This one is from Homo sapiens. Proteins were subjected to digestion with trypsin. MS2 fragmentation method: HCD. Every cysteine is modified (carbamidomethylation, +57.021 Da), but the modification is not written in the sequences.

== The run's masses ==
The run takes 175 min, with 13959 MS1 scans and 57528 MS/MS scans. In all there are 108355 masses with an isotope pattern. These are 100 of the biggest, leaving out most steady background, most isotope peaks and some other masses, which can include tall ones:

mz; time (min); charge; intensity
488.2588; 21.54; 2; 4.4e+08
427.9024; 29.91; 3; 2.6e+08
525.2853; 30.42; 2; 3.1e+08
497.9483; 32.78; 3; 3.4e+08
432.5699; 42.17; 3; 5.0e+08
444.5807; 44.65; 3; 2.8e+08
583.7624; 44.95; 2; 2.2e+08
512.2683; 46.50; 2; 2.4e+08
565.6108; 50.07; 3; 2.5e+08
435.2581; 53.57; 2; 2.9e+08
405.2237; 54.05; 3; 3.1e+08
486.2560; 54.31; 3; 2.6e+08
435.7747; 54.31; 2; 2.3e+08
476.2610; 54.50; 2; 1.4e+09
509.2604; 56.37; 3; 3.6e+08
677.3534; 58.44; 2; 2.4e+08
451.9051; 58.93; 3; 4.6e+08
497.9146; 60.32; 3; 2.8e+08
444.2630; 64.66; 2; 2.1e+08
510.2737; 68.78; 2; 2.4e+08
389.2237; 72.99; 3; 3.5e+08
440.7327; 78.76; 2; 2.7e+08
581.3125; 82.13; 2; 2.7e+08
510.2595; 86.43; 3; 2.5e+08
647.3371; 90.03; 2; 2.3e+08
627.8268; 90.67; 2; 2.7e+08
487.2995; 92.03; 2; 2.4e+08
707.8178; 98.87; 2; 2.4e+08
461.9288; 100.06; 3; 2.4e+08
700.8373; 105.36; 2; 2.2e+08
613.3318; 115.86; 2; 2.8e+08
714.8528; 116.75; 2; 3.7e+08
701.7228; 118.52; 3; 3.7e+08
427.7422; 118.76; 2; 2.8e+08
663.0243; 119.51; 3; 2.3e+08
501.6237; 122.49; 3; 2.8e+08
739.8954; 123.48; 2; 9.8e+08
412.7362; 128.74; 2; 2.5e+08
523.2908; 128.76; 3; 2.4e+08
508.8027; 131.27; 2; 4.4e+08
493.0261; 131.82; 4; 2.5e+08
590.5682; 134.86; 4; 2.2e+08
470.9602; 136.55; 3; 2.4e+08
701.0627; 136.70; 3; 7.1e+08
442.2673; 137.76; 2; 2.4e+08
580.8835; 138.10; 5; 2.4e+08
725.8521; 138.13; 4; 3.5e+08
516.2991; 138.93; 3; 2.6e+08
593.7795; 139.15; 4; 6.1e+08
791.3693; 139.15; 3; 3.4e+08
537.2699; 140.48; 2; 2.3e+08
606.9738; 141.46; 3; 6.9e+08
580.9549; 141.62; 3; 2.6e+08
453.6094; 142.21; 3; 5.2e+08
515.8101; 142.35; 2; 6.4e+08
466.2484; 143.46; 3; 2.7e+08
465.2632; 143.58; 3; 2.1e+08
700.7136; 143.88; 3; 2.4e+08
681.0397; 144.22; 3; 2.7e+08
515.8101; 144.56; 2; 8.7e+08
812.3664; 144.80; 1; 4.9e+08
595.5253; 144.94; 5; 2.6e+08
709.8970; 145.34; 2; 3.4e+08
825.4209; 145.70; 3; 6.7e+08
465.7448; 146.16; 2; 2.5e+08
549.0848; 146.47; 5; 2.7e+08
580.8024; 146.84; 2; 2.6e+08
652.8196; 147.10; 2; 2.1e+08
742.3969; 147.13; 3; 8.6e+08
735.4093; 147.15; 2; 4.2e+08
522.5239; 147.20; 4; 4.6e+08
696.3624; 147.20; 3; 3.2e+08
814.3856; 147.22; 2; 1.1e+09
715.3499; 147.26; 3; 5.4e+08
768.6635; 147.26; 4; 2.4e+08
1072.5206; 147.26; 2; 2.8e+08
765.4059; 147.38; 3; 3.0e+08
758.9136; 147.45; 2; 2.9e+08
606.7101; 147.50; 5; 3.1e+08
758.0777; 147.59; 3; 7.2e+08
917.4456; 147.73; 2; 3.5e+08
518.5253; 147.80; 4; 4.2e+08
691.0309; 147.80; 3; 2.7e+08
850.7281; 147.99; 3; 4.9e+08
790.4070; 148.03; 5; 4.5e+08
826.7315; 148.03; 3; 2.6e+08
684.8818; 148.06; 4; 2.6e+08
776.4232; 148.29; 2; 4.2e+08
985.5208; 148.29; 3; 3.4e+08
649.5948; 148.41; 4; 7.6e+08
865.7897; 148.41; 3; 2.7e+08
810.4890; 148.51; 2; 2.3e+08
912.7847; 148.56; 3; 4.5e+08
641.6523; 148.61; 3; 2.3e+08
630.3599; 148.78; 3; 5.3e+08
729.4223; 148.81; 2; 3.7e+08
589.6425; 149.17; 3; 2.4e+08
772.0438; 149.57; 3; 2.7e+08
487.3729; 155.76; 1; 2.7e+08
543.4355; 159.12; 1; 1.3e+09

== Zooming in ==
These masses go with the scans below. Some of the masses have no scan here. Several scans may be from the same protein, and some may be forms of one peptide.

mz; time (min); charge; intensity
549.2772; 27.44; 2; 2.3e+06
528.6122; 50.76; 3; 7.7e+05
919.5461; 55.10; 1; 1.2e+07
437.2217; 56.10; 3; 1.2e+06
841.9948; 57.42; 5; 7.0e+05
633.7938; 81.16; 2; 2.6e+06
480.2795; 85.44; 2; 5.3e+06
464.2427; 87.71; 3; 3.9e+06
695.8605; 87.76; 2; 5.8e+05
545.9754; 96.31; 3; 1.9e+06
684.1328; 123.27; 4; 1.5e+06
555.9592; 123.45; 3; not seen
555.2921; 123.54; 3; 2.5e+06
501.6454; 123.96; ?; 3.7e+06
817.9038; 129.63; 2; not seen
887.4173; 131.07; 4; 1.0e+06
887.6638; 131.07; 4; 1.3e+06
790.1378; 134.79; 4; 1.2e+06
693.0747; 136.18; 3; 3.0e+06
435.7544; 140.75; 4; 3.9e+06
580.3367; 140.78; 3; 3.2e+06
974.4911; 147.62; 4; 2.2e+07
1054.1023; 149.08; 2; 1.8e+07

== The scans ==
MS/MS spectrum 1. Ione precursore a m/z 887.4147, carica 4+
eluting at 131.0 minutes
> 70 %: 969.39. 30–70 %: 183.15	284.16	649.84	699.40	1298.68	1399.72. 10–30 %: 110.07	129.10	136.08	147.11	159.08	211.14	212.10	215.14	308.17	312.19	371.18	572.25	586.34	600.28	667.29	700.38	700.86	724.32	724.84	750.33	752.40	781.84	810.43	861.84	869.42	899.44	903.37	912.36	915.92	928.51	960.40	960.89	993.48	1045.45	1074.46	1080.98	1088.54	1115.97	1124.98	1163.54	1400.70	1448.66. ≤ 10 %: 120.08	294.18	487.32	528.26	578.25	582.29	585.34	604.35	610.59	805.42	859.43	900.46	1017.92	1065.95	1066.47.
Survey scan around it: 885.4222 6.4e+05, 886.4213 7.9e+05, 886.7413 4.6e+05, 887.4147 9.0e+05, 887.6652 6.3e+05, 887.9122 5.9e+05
Peptide: GIHNFRASGDYDNDCTNPITPLCTQPDQVIK
Estimated confidence: confident
Source protein: WD repeat-containing protein 48 (WDR48, Q8TAF3)
Marked peaks: 969.39 b17(2+) | 1298.68 y11 | 699.40 y6 | 649.84 y11(2+) | 1399.72 y12 | 183.15 PI-28 internal | 312.19 PIT internal | 781.84 b14(2+) | 960.89 b17-17(2+) | 1088.54 y9 | 700.38 y12(2+) | 147.11 y1 | 861.84 b15(2+) | 928.51 y8 | 211.14 PI internal | 912.36 b16(2+) | 1074.46 b19(2+) | 136.08 imm(Y) | 667.29 b12(2+) | 960.40 b17-18(2+) | 129.10 y1-18 | 724.32 b13(2+) | 110.07 imm(H) | 1115.97 b20-18(2+) | 750.33 b20(3+) | 159.08 AS internal | 371.18 PLC internal | 212.10 NP internal | 810.43 y7-17 | 308.17 b3 | 600.28 PLCTQ internal | 1124.98 b20(2+) | 903.37 b16-18(2+) | 215.14 IT internal | 805.42 y14(2+) | 120.08 imm(F) | 1065.95 b19-17(2+) | 1017.92 b18(2+) | 528.26 b10(2+) | 294.18 PIT-18 internal | 487.32 y4

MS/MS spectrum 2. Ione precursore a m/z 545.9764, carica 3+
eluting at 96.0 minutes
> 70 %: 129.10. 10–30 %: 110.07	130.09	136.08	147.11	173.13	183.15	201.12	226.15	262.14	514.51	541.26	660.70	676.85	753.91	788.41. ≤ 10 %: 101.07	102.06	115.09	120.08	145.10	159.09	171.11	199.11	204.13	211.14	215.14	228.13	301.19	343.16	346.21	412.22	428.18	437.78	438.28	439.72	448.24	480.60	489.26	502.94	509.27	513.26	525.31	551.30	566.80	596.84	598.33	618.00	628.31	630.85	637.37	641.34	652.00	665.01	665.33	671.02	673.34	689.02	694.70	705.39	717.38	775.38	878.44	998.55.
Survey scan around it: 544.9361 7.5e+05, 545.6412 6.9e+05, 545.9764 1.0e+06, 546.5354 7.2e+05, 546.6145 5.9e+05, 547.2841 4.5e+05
Peptide: KPKAPDNPFHGIVSK at M+1
Estimated confidence: possible
Source protein: Vacuolar protein sorting-associated protein 53 homolog (VPS53, Q5VIR6), if the peptide is right
Marked peaks: 129.10 y1-18 | 110.07 imm(H) | 147.11 y1 | 753.91 y14(2+) | 130.09 y1-17 | 226.15 b2 | 120.08 imm(F) | 705.39 y13(2+) | 641.34 y12(2+) | 998.55 y9 | 502.94 y14(3+) | 489.26 b9-18(2+) | 215.14 y4-17(2+) | 566.80 b10(2+) | 637.37 b6

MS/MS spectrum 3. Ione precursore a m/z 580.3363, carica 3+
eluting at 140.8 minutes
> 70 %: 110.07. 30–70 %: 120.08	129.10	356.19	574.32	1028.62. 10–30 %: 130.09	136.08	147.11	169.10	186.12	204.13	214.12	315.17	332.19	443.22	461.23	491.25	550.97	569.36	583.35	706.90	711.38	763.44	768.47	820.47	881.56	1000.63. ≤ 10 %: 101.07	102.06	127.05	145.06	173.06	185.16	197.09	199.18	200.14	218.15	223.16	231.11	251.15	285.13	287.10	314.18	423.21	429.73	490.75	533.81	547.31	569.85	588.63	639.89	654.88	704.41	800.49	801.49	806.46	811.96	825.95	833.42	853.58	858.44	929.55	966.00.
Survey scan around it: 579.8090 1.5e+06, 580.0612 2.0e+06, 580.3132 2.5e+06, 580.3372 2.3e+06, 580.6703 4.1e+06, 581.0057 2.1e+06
Peptide: VNLARLTLFHIEQGK
Estimated confidence: confident
Source protein: Isoaspartyl peptidase/L-asparaginase (ASRGL1, Q7L266)
Marked peaks: 110.07 imm(H) | 129.10 y1-18 | 120.08 imm(F) | 574.32 y5 | 1028.62 b9 | 356.19 y6(2+) | 820.47 y14(2+) | 147.11 y1 | 711.38 y6 | 214.12 b2 | 130.09 y1-17 | 881.56 b8 | 763.44 y13(2+) | 461.23 y4 | 583.35 b10(2+) | 204.13 y2 | 332.19 y3 | 186.12 a2 | 443.22 y4-18 | 768.47 b7 | 315.17 y3-17 | 706.90 y12(2+) | 1000.63 a9 | 429.73 y7(2+) | 101.07 imm(Q) | 704.41 b12(2+) | 858.44 y7 | 251.15 HI internal | 197.09 b2-17 | 102.06 imm(E) | 811.96 y14-17(2+) | 547.31 y14(3+) | 223.16 HI-28 internal | 285.13 FH internal | 314.18 y3-18 | 639.89 b11(2+)

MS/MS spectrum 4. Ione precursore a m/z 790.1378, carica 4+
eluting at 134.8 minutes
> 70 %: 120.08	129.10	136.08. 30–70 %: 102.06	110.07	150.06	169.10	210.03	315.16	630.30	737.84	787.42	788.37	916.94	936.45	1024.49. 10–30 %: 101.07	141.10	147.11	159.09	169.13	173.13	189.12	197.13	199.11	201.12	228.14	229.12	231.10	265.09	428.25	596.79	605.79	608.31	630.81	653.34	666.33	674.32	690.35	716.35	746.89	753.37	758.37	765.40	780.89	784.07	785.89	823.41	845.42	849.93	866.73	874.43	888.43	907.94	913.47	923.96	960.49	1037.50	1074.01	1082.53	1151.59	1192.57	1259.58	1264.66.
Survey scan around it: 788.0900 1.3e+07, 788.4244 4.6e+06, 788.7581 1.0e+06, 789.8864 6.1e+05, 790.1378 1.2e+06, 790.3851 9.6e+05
Peptide: GSFSGRLSPAYSLGSLTGASPCQSPCVQRK at M+2
Estimated confidence: probable
Source protein: Pleckstrin homology-like domain family B member 1 (PHLDB1, Q86UU1)
Marked peaks: 136.08 imm(Y) | 129.10 y1-18 | 120.08 imm(F) | 788.37 y14(2+) | 787.42 y6 | 916.94 y17(2+) | 737.84 y13(2+) | 630.30 y10(2+) | 1259.58 y10 | 147.11 y1 | 888.43 y16(2+) | 1192.57 b12-18 | 101.07 imm(Q) | 960.49 b10 | 907.94 y17-18(2+) | 605.79 b12(2+) | 653.34 b13-18(2+) | 596.79 b12-18(2+)

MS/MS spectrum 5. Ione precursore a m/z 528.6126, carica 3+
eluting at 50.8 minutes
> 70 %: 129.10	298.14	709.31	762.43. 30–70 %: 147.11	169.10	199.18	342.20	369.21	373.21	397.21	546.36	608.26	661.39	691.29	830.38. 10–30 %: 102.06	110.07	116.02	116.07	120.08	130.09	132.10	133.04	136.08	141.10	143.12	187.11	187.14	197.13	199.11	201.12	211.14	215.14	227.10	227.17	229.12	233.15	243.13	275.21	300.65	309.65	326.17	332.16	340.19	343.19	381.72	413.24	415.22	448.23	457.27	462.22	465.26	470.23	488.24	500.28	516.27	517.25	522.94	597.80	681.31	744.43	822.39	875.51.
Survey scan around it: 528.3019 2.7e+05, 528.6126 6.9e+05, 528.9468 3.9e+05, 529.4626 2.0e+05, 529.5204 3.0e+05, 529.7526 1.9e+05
Peptide: RFSGCTLTDGTLKK
Estimated confidence: confident
Source protein: Vacuolar protein sorting-associated protein 53 homolog (VPS53, Q5VIR6)
Marked peaks: 129.10 y1-18 | 762.43 y7 | 709.31 b6 | 373.21 y7-17(2+) | 661.39 y6 | 546.36 y5 | 147.11 y1 | 691.29 b6-18 | 608.26 b5 | 130.09 y1-17 | 120.08 imm(F) | 448.23 b4 | 381.72 y7(2+) | 681.31 a6 | 275.21 y2 | 822.39 b7 | 744.43 y7-18 | 875.51 y8 | 522.94 precursor-17(3+) | 133.04 imm(C(cam)) | 462.22 b8(2+)

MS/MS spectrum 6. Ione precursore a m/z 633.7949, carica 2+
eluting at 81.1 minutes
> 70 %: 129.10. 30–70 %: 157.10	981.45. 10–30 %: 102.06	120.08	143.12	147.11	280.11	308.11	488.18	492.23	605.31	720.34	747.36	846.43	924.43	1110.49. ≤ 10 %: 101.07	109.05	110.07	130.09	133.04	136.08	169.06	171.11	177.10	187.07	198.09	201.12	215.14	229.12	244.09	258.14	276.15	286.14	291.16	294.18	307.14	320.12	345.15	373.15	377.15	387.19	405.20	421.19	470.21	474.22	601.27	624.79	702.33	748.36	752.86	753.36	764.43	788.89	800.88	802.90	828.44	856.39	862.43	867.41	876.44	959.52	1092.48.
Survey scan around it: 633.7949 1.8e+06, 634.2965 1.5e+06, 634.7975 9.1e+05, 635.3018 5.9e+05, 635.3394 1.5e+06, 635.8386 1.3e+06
Peptide: GVEGGFDLSEEK
Estimated confidence: confident
Source protein: Ubiquitin carboxyl-terminal hydrolase 5 (USP5, P45974)
Marked peaks: 129.10 a2 | 157.10 b2 | 981.45 y9 | 1110.49 y10 | 492.23 y4 | 720.34 y6 | 120.08 imm(F) | 605.31 y5 | 147.11 y1 | 924.43 y8 | 102.06 imm(E) | 1092.48 y10-18 | 130.09 y1-17 | 276.15 y2 | 867.41 y7 | 258.14 a3 | 405.20 y3 | 387.19 y3-18 | 169.06 EG-18 internal | 286.14 b3 | 320.12 GFD internal | 624.79 precursor-18(2+) | 229.12 VE internal | 201.12 LS internal | 187.07 EG internal | 244.09 EGG internal | 474.22 y4-18 | 702.33 y6-18 | 377.15 GGFD internal

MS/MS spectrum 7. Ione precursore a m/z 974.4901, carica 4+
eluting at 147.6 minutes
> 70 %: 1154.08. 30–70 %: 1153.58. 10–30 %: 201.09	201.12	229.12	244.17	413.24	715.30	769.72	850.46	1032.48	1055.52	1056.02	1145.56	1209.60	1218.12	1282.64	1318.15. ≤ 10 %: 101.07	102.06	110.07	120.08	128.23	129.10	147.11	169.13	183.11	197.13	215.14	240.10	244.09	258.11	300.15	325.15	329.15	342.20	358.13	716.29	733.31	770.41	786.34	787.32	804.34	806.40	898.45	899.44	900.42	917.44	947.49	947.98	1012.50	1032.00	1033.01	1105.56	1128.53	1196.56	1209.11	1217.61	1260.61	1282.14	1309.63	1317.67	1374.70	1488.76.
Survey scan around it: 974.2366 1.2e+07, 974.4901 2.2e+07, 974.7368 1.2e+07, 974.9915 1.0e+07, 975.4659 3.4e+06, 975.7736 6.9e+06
Peptide: EVNENFAIDLIAEQPVSEVETRVIACDGGGGALGHPK at M+3
Estimated confidence: probable
Competing matches: EVNENFAIDLIAEQ[Deamidated]PVSEVETRVIACDGGGGALGHPK at M+2, unlikely
The 1 Da shift has two readings: isotope or deamidation.
Source protein: NADH dehydrogenase [ubiquinone] iron-sulfur protein 6, mitochondrial (NDUFS6, O75380)
Marked peaks for the leading candidate: 1154.08 y23(2+) isotope | 1153.58 y23(2+) | 1056.02 y21(2+) isotope | 1282.64 y25(2+) isotope | 1032.48 b9 | 201.12 a2 | 1145.56 b10 | 201.09 AE internal | 1218.12 y24(2+) isotope | 850.46 y10 | 229.12 b2 | 1055.52 y21(2+) | 244.17 y2 | 1209.60 y24-17(2+) isotope | 715.30 b6-18 | 300.15 AID internal | 244.09 NE internal | 1317.67 y26(2+) | 169.13 PV-28 internal | 342.20 IDL internal | 329.15 AEQ internal | 110.07 imm(H) | 1128.53 b10-17 | 101.07 imm(Q) | 325.15 b3-18 | 1196.56 y13 | 120.08 imm(F) | 129.10 y1-18 | 1209.11 y24-17(2+) | 804.34 b7 | 716.29 b6-17 | 258.11 EQ internal | 917.44 b8 | 787.32 b7-17 | 1282.14 y25(2+) | 240.10 EQ-18 internal | 786.34 b7-18 | 1309.63 y14 | 102.06 a1 | 1217.61 y24(2+) | 947.49 y19(2+) | 197.13 PV internal | 147.11 y1 | 899.44 b8-18 | 733.31 b6 | 900.42 b8-17 | 358.13 NEN internal

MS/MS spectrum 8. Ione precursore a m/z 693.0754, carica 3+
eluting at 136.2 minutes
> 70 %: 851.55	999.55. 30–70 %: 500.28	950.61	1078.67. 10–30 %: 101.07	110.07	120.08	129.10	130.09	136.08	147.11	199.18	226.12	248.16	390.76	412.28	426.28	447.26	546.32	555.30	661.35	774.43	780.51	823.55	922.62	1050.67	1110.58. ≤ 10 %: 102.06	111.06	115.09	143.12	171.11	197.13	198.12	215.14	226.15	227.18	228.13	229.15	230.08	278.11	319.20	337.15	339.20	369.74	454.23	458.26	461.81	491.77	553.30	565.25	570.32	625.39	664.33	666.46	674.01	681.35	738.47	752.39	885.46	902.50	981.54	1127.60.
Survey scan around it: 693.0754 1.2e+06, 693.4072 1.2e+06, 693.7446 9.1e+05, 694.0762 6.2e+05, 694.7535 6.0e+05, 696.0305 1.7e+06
Peptide: LIVRALNAVQPQLDVQATK
Estimated confidence: confident
Source protein: Lipoyl amidotransferase LIPT1, mitochondrial (LIPT1, Q9Y234)
Marked peaks: 999.55 y9 | 851.55 b8 | 950.61 b9 | 500.28 y9(2+) | 1078.67 b10 | 129.10 y1-18 | 774.43 y7 | 101.07 imm(Q) | 226.12 QP internal | 780.51 b7 | 922.62 a9 | 1110.58 y10-17 | 426.28 b8(2+) | 555.30 y10-18(2+) | 661.35 y6 | 823.55 a8 | 147.11 y1 | 1050.67 a10 | 199.18 a2 | 390.76 b7(2+) | 447.26 y4 | 248.16 y2 | 546.32 y5 | 130.09 y1-17 | 454.23 PQLD internal | 902.50 y8 | 228.13 LN internal | 491.77 y9-17(2+) | 227.18 b2 | 885.46 y8-17 | 143.12 AV-28 internal | 1127.60 y10 | 339.20 PQL internal | 319.20 y3 | 666.46 b6 | 981.54 y9-18 | 681.35 PQLDVQ internal | 553.30 PQLDV internal | 171.11 AV internal | 198.12 QP-28 internal

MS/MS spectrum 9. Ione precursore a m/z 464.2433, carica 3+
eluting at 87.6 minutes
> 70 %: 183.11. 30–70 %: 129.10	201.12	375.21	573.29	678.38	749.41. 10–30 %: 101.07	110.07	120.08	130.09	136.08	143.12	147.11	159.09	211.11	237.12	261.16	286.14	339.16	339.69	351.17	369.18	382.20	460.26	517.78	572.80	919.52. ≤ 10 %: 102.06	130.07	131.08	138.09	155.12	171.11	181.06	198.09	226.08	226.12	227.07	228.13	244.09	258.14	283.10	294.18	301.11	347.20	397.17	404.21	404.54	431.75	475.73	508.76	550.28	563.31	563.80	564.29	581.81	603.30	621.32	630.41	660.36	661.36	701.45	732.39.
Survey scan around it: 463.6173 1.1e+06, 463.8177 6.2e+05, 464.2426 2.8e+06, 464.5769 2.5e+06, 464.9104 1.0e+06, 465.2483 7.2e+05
Peptide: EVQDGIAPRMFK
Estimated confidence: confident
Source protein: Ubiquitin carboxyl-terminal hydrolase 5 (USP5, P45974)
Marked peaks: 749.41 y6 | 678.38 y5 | 201.12 a2 | 375.21 y6(2+) | 573.29 y10-17(2+) | 129.10 y1-18 | 101.07 imm(Q) | 460.26 y8(2+) | 572.80 y10-18(2+) | 147.11 y1 | 120.08 imm(F) | 517.78 y9(2+) | 143.12 GI-28 internal | 211.11 b2-18 | 130.09 y1-17 | 339.69 y5(2+) | 919.52 y8 | 286.14 DGI internal | 339.16 b3-18 | 171.11 GI internal | 244.09 QD internal | 228.13 VQ internal | 301.11 QDG internal | 102.06 a1 | 581.81 y10(2+) | 732.39 y6-17 | 294.18 y2 | 431.75 y7(2+)

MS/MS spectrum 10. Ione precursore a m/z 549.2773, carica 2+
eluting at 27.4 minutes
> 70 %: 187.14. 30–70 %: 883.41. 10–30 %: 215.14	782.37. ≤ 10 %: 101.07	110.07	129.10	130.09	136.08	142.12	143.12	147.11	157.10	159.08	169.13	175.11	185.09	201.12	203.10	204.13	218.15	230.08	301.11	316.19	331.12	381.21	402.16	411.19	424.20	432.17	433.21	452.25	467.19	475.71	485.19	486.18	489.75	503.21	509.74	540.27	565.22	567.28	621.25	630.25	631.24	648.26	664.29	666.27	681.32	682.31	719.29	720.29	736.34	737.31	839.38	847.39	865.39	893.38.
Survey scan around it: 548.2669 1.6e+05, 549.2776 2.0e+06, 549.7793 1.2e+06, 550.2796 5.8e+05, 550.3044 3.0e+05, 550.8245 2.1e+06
Peptide: TLTTNDAYAK
Estimated confidence: confident
Source protein: Glycogenin-1 (GYG1, P46976)
Marked peaks: 187.14 a2 | 883.41 y8 | 215.14 b2 | 782.37 y7 | 681.32 y6 | 129.10 y1-18 | 381.21 y3 | 452.25 y4 | 147.11 y1 | 218.15 y2 | 136.08 imm(Y) | 130.09 y1-17 | 567.28 y5 | 540.27 precursor-18(2+) | 201.12 y2-17 | 301.11 NDA internal | 316.19 b3 | 203.10 TT internal | 185.09 TT-18 internal | 433.21 y8-18(2+) | 175.11 TT-28 internal | 489.75 y9-18(2+) | 432.17 TTND internal | 331.12 TND internal | 230.08 ND internal | 664.29 y6-17 | 402.16 TNDA internal

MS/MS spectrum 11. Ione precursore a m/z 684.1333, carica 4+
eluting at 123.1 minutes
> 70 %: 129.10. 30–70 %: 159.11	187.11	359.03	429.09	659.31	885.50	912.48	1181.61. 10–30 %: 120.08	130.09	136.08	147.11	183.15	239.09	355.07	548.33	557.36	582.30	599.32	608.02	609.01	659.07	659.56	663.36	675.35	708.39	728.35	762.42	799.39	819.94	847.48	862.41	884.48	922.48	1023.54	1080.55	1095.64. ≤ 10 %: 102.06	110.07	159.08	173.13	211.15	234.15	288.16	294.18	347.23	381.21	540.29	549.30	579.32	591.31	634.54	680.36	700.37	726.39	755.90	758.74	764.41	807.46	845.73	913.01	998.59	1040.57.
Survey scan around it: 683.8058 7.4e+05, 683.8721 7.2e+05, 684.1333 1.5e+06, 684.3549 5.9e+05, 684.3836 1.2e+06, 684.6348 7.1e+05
Peptide: RIEAEEAIKGLN[Deamidated]GQKPLGAAEPITVK
Estimated confidence: confident
Source protein: ELAV-like protein 3 (ELAVL3, Q14576)
Marked peaks: 129.10 y1-18 | 912.48 b8 | 885.50 y9 | 799.39 b7 | 1095.64 y11 | 819.94 b15(2+) | 147.11 y1 | 847.48 y17(2+) | 1080.55 b10-17 | 728.35 b6 | 557.36 y5 | 599.32 b5 | 130.09 y1-17 | 884.48 a8 | 548.33 y11(2+) | 1023.54 b9-17 | 608.02 y18(3+) | 663.36 b12(2+) | 762.42 y15(2+) | 549.30 b10(2+) | 347.23 y3 | 579.32 b16(3+) | 726.39 b21(3+) | 758.74 b22(3+) | 755.90 b14(2+) | 1040.57 b9 | 998.59 y10 | 540.29 b10-18(2+) | 102.06 imm(E)

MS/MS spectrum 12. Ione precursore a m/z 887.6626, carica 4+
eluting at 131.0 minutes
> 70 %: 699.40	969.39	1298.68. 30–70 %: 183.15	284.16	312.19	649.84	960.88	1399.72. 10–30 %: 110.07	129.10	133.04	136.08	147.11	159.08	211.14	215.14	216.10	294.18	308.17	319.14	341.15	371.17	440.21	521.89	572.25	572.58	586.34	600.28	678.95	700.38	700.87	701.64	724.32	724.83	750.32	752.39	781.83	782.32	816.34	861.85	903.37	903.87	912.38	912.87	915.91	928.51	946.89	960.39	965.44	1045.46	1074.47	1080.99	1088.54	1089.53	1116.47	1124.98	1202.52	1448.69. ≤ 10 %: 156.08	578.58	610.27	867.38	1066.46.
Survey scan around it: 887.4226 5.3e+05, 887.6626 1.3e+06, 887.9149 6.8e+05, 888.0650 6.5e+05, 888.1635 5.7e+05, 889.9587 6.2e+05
Peptide: GIHNFRASGDYDNDCTNPITPLCTQPDQVIK at M+1
Estimated confidence: probable
Source protein: WD repeat-containing protein 48 (WDR48, Q8TAF3)
Marked peaks: 969.39 b17(2+) | 1298.68 y11 | 699.40 y6 | 183.15 PI-28 internal | 649.84 y11(2+) | 1399.72 y12 | 312.19 PIT internal | 960.88 b17-17(2+) | 211.14 PI internal | 781.83 b14(2+) | 1088.54 y9 | 1074.47 b19(2+) | 928.51 y8 | 1124.98 b20(2+) | 1116.47 b20-17(2+) | 147.11 y1 | 861.85 b15(2+) | 903.87 b16-17(2+) | 960.39 b17-18(2+) | 110.07 imm(H) | 750.32 b20(3+) | 912.38 b16(2+) | 678.95 b18(3+) | 159.08 AS internal | 294.18 PIT-18 internal | 136.08 imm(Y) | 129.10 y1-18 | 903.37 b16-18(2+) | 724.32 b13(2+) | 440.21 PDQV internal | 371.17 PLC internal | 600.28 PLCTQ internal | 215.14 IT internal | 133.04 imm(C(cam)) | 341.15 QPD internal | 308.17 b3 | 216.10 TN internal

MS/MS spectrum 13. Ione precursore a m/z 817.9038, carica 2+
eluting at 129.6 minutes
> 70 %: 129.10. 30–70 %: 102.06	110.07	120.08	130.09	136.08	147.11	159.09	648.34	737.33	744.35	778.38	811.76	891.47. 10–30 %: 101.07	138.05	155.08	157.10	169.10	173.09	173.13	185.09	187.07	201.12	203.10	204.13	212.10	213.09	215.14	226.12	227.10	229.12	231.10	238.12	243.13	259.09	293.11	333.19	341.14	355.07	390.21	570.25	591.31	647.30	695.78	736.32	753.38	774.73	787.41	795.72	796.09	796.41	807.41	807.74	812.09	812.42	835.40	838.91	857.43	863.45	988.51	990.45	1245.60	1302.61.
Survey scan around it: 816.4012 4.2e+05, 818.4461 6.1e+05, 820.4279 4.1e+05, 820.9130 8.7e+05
Peptide: [Gln->pyro-Glu]-QLDNPARIPPCGWK
Estimated confidence: probable
Source protein: Ubiquitin carboxyl-terminal hydrolase 5 (USP5, P45974)
Marked peaks: 129.10 y1-18 | 147.11 y1 | 744.35 y6 | 891.47 b8 | 648.34 y11(2+) | 159.09 imm(W) | 778.38 b7 | 130.09 y1-17 | 101.07 imm(Q) | 591.31 y10(2+) | 857.43 y7 | 753.38 y13-18(2+) | 647.30 y5 | 390.21 y3 | 1245.60 b11 | 333.19 y2

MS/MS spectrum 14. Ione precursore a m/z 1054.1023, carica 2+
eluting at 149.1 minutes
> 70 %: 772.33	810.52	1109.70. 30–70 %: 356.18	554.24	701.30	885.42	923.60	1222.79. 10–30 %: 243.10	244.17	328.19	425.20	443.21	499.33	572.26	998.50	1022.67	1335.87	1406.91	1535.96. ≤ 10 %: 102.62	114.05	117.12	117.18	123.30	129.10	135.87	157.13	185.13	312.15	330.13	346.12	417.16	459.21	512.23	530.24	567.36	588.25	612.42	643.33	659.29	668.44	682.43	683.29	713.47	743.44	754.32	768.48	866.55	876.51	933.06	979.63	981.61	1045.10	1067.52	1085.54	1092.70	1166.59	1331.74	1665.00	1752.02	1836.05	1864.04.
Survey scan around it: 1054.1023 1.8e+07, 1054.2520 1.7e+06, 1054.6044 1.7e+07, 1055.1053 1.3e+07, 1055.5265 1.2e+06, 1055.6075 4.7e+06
Peptide: [Acetyl]-AELSEEALLSVLPTIRVPK
Estimated confidence: confident
Source protein: Ubiquitin carboxyl-terminal hydrolase 5 (USP5, P45974)
Marked peaks: 810.52 y7 | 772.33 b7 | 1109.70 y10 | 701.30 b6 | 1222.79 y11 | 923.60 y8 | 885.42 b8 | 356.18 b3 | 554.24 b5-18 | 1022.67 y9 | 443.21 b4 | 1335.87 y12 | 243.10 b2 | 1406.91 y13 | 425.20 b4-18 | 244.17 y2 | 998.50 b9 | 572.26 b5 | 499.33 y4 | 328.19 a3 | 1535.96 y14 | 346.12 SEE internal | 1752.02 y16 | 1864.04 b17 | 417.16 SEEA internal | 114.05 b1 | 754.32 b7-18 | 567.36 PTIRV internal | 1045.10 precursor-18(2+) | 459.21 ELSE internal | 1665.00 y15 | 683.29 b6-18 | 876.51 y16(2+) | 1067.52 b10-18 | 768.48 y14(2+) | 713.47 y6 | 185.13 AL internal | 612.42 y5 | 1166.59 b11-18 | 330.13 EEA internal | 668.44 y12(2+) | 129.10 y1-18 | 933.06 y17(2+) | 1085.54 b10 | 1836.05 a17 | 157.13 AL-28 internal

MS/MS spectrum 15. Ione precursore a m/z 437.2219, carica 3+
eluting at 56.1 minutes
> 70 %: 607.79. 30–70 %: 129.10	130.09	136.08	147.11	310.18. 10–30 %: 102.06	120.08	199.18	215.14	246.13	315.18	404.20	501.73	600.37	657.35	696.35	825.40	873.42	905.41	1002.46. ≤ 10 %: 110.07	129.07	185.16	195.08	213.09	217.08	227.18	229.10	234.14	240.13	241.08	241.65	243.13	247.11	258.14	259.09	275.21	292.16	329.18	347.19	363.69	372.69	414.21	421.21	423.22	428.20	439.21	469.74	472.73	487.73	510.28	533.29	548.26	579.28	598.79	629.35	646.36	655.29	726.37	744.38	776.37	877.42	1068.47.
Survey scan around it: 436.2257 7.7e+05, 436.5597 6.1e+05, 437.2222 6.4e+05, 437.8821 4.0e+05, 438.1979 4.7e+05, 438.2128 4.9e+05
Peptide: EELLEYEEKK
Estimated confidence: confident
Source protein: Ubiquitin carboxyl-terminal hydrolase 5 (USP5, P45974)
Marked peaks: 136.08 imm(Y) | 129.10 y1-18 | 147.11 y1 | 130.09 y1-17 | 102.06 a1 | 696.35 y5 | 404.20 y6-18(2+) | 825.40 y6 | 241.08 b2-18 | 469.74 y7(2+) | 275.21 y2 | 258.14 y4-18(2+) | 259.09 b2 | 533.29 y4

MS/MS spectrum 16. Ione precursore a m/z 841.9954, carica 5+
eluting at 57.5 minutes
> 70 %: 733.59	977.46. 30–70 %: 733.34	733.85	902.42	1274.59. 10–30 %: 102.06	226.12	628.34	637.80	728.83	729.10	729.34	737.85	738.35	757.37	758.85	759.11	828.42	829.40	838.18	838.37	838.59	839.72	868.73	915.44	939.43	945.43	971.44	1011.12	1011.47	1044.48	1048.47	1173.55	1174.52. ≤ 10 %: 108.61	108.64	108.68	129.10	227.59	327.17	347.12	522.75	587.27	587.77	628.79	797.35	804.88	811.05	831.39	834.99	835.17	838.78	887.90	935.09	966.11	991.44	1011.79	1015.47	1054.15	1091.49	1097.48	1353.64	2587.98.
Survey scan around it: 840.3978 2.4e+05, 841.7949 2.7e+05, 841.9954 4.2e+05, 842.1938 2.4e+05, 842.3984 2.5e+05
Peptide: TDRVGVEASEETPQTSSSSARPGTPSDHQSQEASQFERK at M+2
Estimated confidence: unlikely
Competing matches: TDRVGVEASEETPQTSSSSARPGTPSDHQ[Deamidated]SQEASQFERK at M+1, unlikely; TDRVGVEASEETPQTSSSSARPGTPSDHQSQEASQ[Deamidated]FERK at M+1, unlikely; TDRVGVEASEETPQTSSSSARPGTPSDHQSQ[Deamidated]EASQFERK at M+1, unlikely
The 1 Da shift has two readings: isotope or deamidation.
Source protein: GRB10-interacting GYF protein 2 (GIGYF2, Q6Y7W6)
Marked peaks for the leading candidate: 977.46 y27(3+) | 902.42 y25(3+) | 1274.59 b12 | 729.34 y12-17(2+) | 828.42 b8 | 1173.55 b11 | 1011.12 y28(3+) | 838.18 precursor-17(5+) | 637.80 b12(2+) | 738.35 y12(2+) isotope | 757.37 b7 | 226.12 PQ internal | 737.85 y12(2+) | 1044.48 b10 | 102.06 imm(E) | 868.73 y24(3+) | 839.72 y23(3+) | 628.34 b6 | 915.44 b9 | 628.79 b12-18(2+) | 129.10 y1-18 | 587.77 b11(2+) isotope | 887.90 b17(2+) | 587.27 b11(2+) | 1054.15 y29(3+) | 522.75 b10(2+) | 1353.64 b13-18 | 327.17 TPQ internal | 811.05 b24(3+)

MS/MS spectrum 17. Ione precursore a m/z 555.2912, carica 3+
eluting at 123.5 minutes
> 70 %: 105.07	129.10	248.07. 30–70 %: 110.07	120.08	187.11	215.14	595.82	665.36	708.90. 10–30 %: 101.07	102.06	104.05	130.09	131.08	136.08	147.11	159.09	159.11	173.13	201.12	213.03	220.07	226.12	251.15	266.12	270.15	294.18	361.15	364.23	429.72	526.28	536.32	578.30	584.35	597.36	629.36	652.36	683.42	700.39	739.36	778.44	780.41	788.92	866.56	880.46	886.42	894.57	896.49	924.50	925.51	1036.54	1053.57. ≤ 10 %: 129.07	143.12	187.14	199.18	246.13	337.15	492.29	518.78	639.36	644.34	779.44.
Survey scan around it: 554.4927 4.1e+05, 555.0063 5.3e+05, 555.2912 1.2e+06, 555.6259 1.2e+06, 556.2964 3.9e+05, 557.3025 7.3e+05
Peptide: SCLLHQFIENKFK
Estimated confidence: confident
Source protein: Ras-related protein Rab-4B (RAB4B, P61018)
Marked peaks: 129.10 y1-18 | 248.07 b2 | 120.08 imm(F) | 595.82 y9(2+) | 110.07 imm(H) | 708.90 y11(2+) | 665.36 y5 | 147.11 y1 | 925.51 y7 | 652.36 y10(2+) | 294.18 y2 | 1053.57 y8 | 251.15 LH internal | 778.44 y6 | 130.09 y1-17 | 536.32 y4 | 220.07 a2 | 364.23 LLH internal | 886.42 b7 | 101.07 imm(Q) | 266.12 HQ internal | 1036.54 y8-17 | 102.06 imm(E) | 788.92 y12(2+) | 739.36 b6 | 526.28 y12(3+) | 780.41 y12-17(2+) | 361.15 b3 | 700.39 y11-17(2+) | 492.29 LLHQ internal | 518.78 y8-17(2+)

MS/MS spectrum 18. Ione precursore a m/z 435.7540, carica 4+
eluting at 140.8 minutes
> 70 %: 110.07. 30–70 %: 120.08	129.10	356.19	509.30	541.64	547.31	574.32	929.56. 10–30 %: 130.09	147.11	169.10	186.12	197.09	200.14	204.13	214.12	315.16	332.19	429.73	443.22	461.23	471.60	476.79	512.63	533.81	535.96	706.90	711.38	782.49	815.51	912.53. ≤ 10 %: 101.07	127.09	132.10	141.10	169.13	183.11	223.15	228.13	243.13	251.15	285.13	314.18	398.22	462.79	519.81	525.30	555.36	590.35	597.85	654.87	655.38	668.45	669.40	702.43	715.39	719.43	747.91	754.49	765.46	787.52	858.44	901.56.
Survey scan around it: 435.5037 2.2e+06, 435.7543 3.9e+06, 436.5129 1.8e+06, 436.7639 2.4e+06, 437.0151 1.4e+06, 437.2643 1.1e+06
Peptide: VNLARLTLFHIEQGK at M+1
Estimated confidence: confident
Source protein: Isoaspartyl peptidase/L-asparaginase (ASRGL1, Q7L266)
Marked peaks: 110.07 imm(H) | 574.32 y5 | 547.31 y14(3+) | 120.08 imm(F) | 356.19 y6(2+) | 129.10 y1-18 | 509.30 y13(3+) | 461.23 y4 | 711.38 y6 | 204.13 y2 | 214.12 b2 | 200.14 NL-28 internal | 471.60 y12(3+) | 443.22 y4-18 | 512.63 b13(3+) | 147.11 y1 | 130.09 y1-17 | 429.73 y7(2+) | 332.19 y3 | 315.16 y3-17 | 186.12 a2 | 706.90 y12(2+) | 197.09 b2-17 | 314.18 y3-18 | 858.44 y7 | 285.13 FH internal | 223.15 HI-28 internal | 251.15 HI internal | 243.13 IE internal | 101.07 imm(Q) | 228.13 NL internal | 398.22 LFH internal

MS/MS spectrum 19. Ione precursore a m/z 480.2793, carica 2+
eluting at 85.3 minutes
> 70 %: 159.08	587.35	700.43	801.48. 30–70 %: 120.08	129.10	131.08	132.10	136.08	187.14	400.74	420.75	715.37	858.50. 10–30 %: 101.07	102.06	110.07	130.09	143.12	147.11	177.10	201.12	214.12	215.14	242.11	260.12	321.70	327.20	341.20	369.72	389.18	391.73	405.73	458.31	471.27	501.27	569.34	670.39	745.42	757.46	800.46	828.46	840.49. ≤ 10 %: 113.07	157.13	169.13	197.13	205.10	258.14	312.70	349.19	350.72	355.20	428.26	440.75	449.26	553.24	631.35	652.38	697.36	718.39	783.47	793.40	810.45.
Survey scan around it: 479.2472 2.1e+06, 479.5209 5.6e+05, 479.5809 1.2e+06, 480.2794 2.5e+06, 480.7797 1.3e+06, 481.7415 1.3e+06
Peptide: TGTLQQLAK
Estimated confidence: confident
Source protein: C-type lectin domain family 1 member B (CLEC1B, Q9P126)
Marked peaks: 587.35 y5 | 700.43 y6 | 801.48 y7 | 159.08 b2 | 187.14 TL-28 internal | 858.50 y8 | 131.08 a2 | 420.75 y8-18(2+) | 129.10 y1-18 | 260.12 b3 | 147.11 y1 | 215.14 TL internal | 471.27 precursor-18(2+) | 130.09 y1-17 | 242.11 b3-18 | 840.49 y8-18 | 501.27 b5 | 201.12 y2-17 | 101.07 imm(Q) | 197.13 TL-18 internal | 355.20 b4-18 | 350.72 y6(2+) | 783.47 y7-18

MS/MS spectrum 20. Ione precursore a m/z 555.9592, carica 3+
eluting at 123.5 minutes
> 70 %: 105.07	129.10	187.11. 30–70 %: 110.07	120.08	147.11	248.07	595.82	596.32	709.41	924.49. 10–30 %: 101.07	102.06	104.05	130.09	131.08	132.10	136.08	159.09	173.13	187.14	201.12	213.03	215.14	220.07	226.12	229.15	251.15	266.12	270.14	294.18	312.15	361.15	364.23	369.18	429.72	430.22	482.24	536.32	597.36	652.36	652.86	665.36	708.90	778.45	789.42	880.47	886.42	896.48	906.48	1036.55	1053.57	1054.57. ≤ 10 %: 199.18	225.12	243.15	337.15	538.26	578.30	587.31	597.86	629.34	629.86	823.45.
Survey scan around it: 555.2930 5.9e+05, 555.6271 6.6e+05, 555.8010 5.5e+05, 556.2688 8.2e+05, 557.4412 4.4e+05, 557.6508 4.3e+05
Peptide: SCLLHQFIENKFK at M+2
Estimated confidence: confident
Source protein: Ras-related protein Rab-4B (RAB4B, P61018)
Marked peaks: 129.10 y1-18 | 120.08 imm(F) | 248.07 b2 | 596.32 y9(2+) isotope | 110.07 imm(H) | 709.41 y11(2+) isotope | 147.11 y1 | 595.82 y9(2+) | 665.36 y5 | 130.09 y1-17 | 294.18 y2 | 708.90 y11(2+) | 1054.57 y8 isotope | 364.23 LLH internal | 778.45 y6 | 220.07 a2 | 536.32 y4 | 102.06 imm(E) | 652.86 y10(2+) isotope | 652.36 y10(2+) | 101.07 imm(Q) | 1053.57 y8 | 361.15 b3 | 1036.55 y8-17 | 886.42 b7 | 587.31 y9-17(2+)

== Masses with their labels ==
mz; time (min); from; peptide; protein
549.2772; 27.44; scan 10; TLTTNDAYAK; GYG1
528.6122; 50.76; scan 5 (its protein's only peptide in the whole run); RFSGCTLTDGTLKK; VPS53 (rests on one peptide)
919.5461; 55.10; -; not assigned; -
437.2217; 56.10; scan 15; EELLEYEEKK; USP5
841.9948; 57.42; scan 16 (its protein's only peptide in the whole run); TDRVGVEASEETPQTSSSSARPGTPSDHQSQEASQFERK at M+2 (uncertain); GIGYF2 (rests on one peptide)
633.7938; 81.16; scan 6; GVEGGFDLSEEK; USP5
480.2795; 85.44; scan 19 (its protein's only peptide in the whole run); TGTLQQLAK; CLEC1B (rests on one peptide)
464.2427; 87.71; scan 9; EVQDGIAPRMFK; USP5
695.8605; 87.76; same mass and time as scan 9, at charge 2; EVQDGIAPRMFK; USP5
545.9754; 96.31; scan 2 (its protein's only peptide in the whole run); KPKAPDNPFHGIVSK at M+1 (uncertain); VPS53, if the peptide is right (rests on one peptide)
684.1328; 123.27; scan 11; RIEAEEAIKGLN[Deamidated]GQKPLGAAEPITVK; ELAVL3
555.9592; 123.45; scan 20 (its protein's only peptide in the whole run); SCLLHQFIENKFK at M+2; RAB4B (rests on one peptide)
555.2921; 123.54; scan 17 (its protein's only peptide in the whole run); SCLLHQFIENKFK; RAB4B (rests on one peptide)
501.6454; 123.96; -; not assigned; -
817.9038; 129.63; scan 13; [Gln->pyro-Glu]-QLDNPARIPPCGWK; USP5
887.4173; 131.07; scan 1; GIHNFRASGDYDNDCTNPITPLCTQPDQVIK; WDR48
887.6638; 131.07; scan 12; GIHNFRASGDYDNDCTNPITPLCTQPDQVIK at M+1; WDR48
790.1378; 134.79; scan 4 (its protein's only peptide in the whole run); GSFSGRLSPAYSLGSLTGASPCQSPCVQRK at M+2; PHLDB1 (rests on one peptide)
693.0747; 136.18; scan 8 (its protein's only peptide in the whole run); LIVRALNAVQPQLDVQATK; LIPT1 (rests on one peptide)
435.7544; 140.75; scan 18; VNLARLTLFHIEQGK at M+1; ASRGL1
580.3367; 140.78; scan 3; VNLARLTLFHIEQGK; ASRGL1
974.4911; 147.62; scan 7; EVNENFAIDLIAEQPVSEVETRVIACDGGGGALGHPK at M+3; NDUFS6
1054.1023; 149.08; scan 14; [Acetyl]-AELSEEALLSVLPTIRVPK; USP5

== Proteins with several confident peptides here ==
- Scans 6, 9, 13, 14 and 15: 5 peptides of Ubiquitin carboxyl-terminal hydrolase 5 (USP5, P45974). These scans cover residues 2-20, 102-113, 185-198, 407-418 and 500-509 of its 858 residues.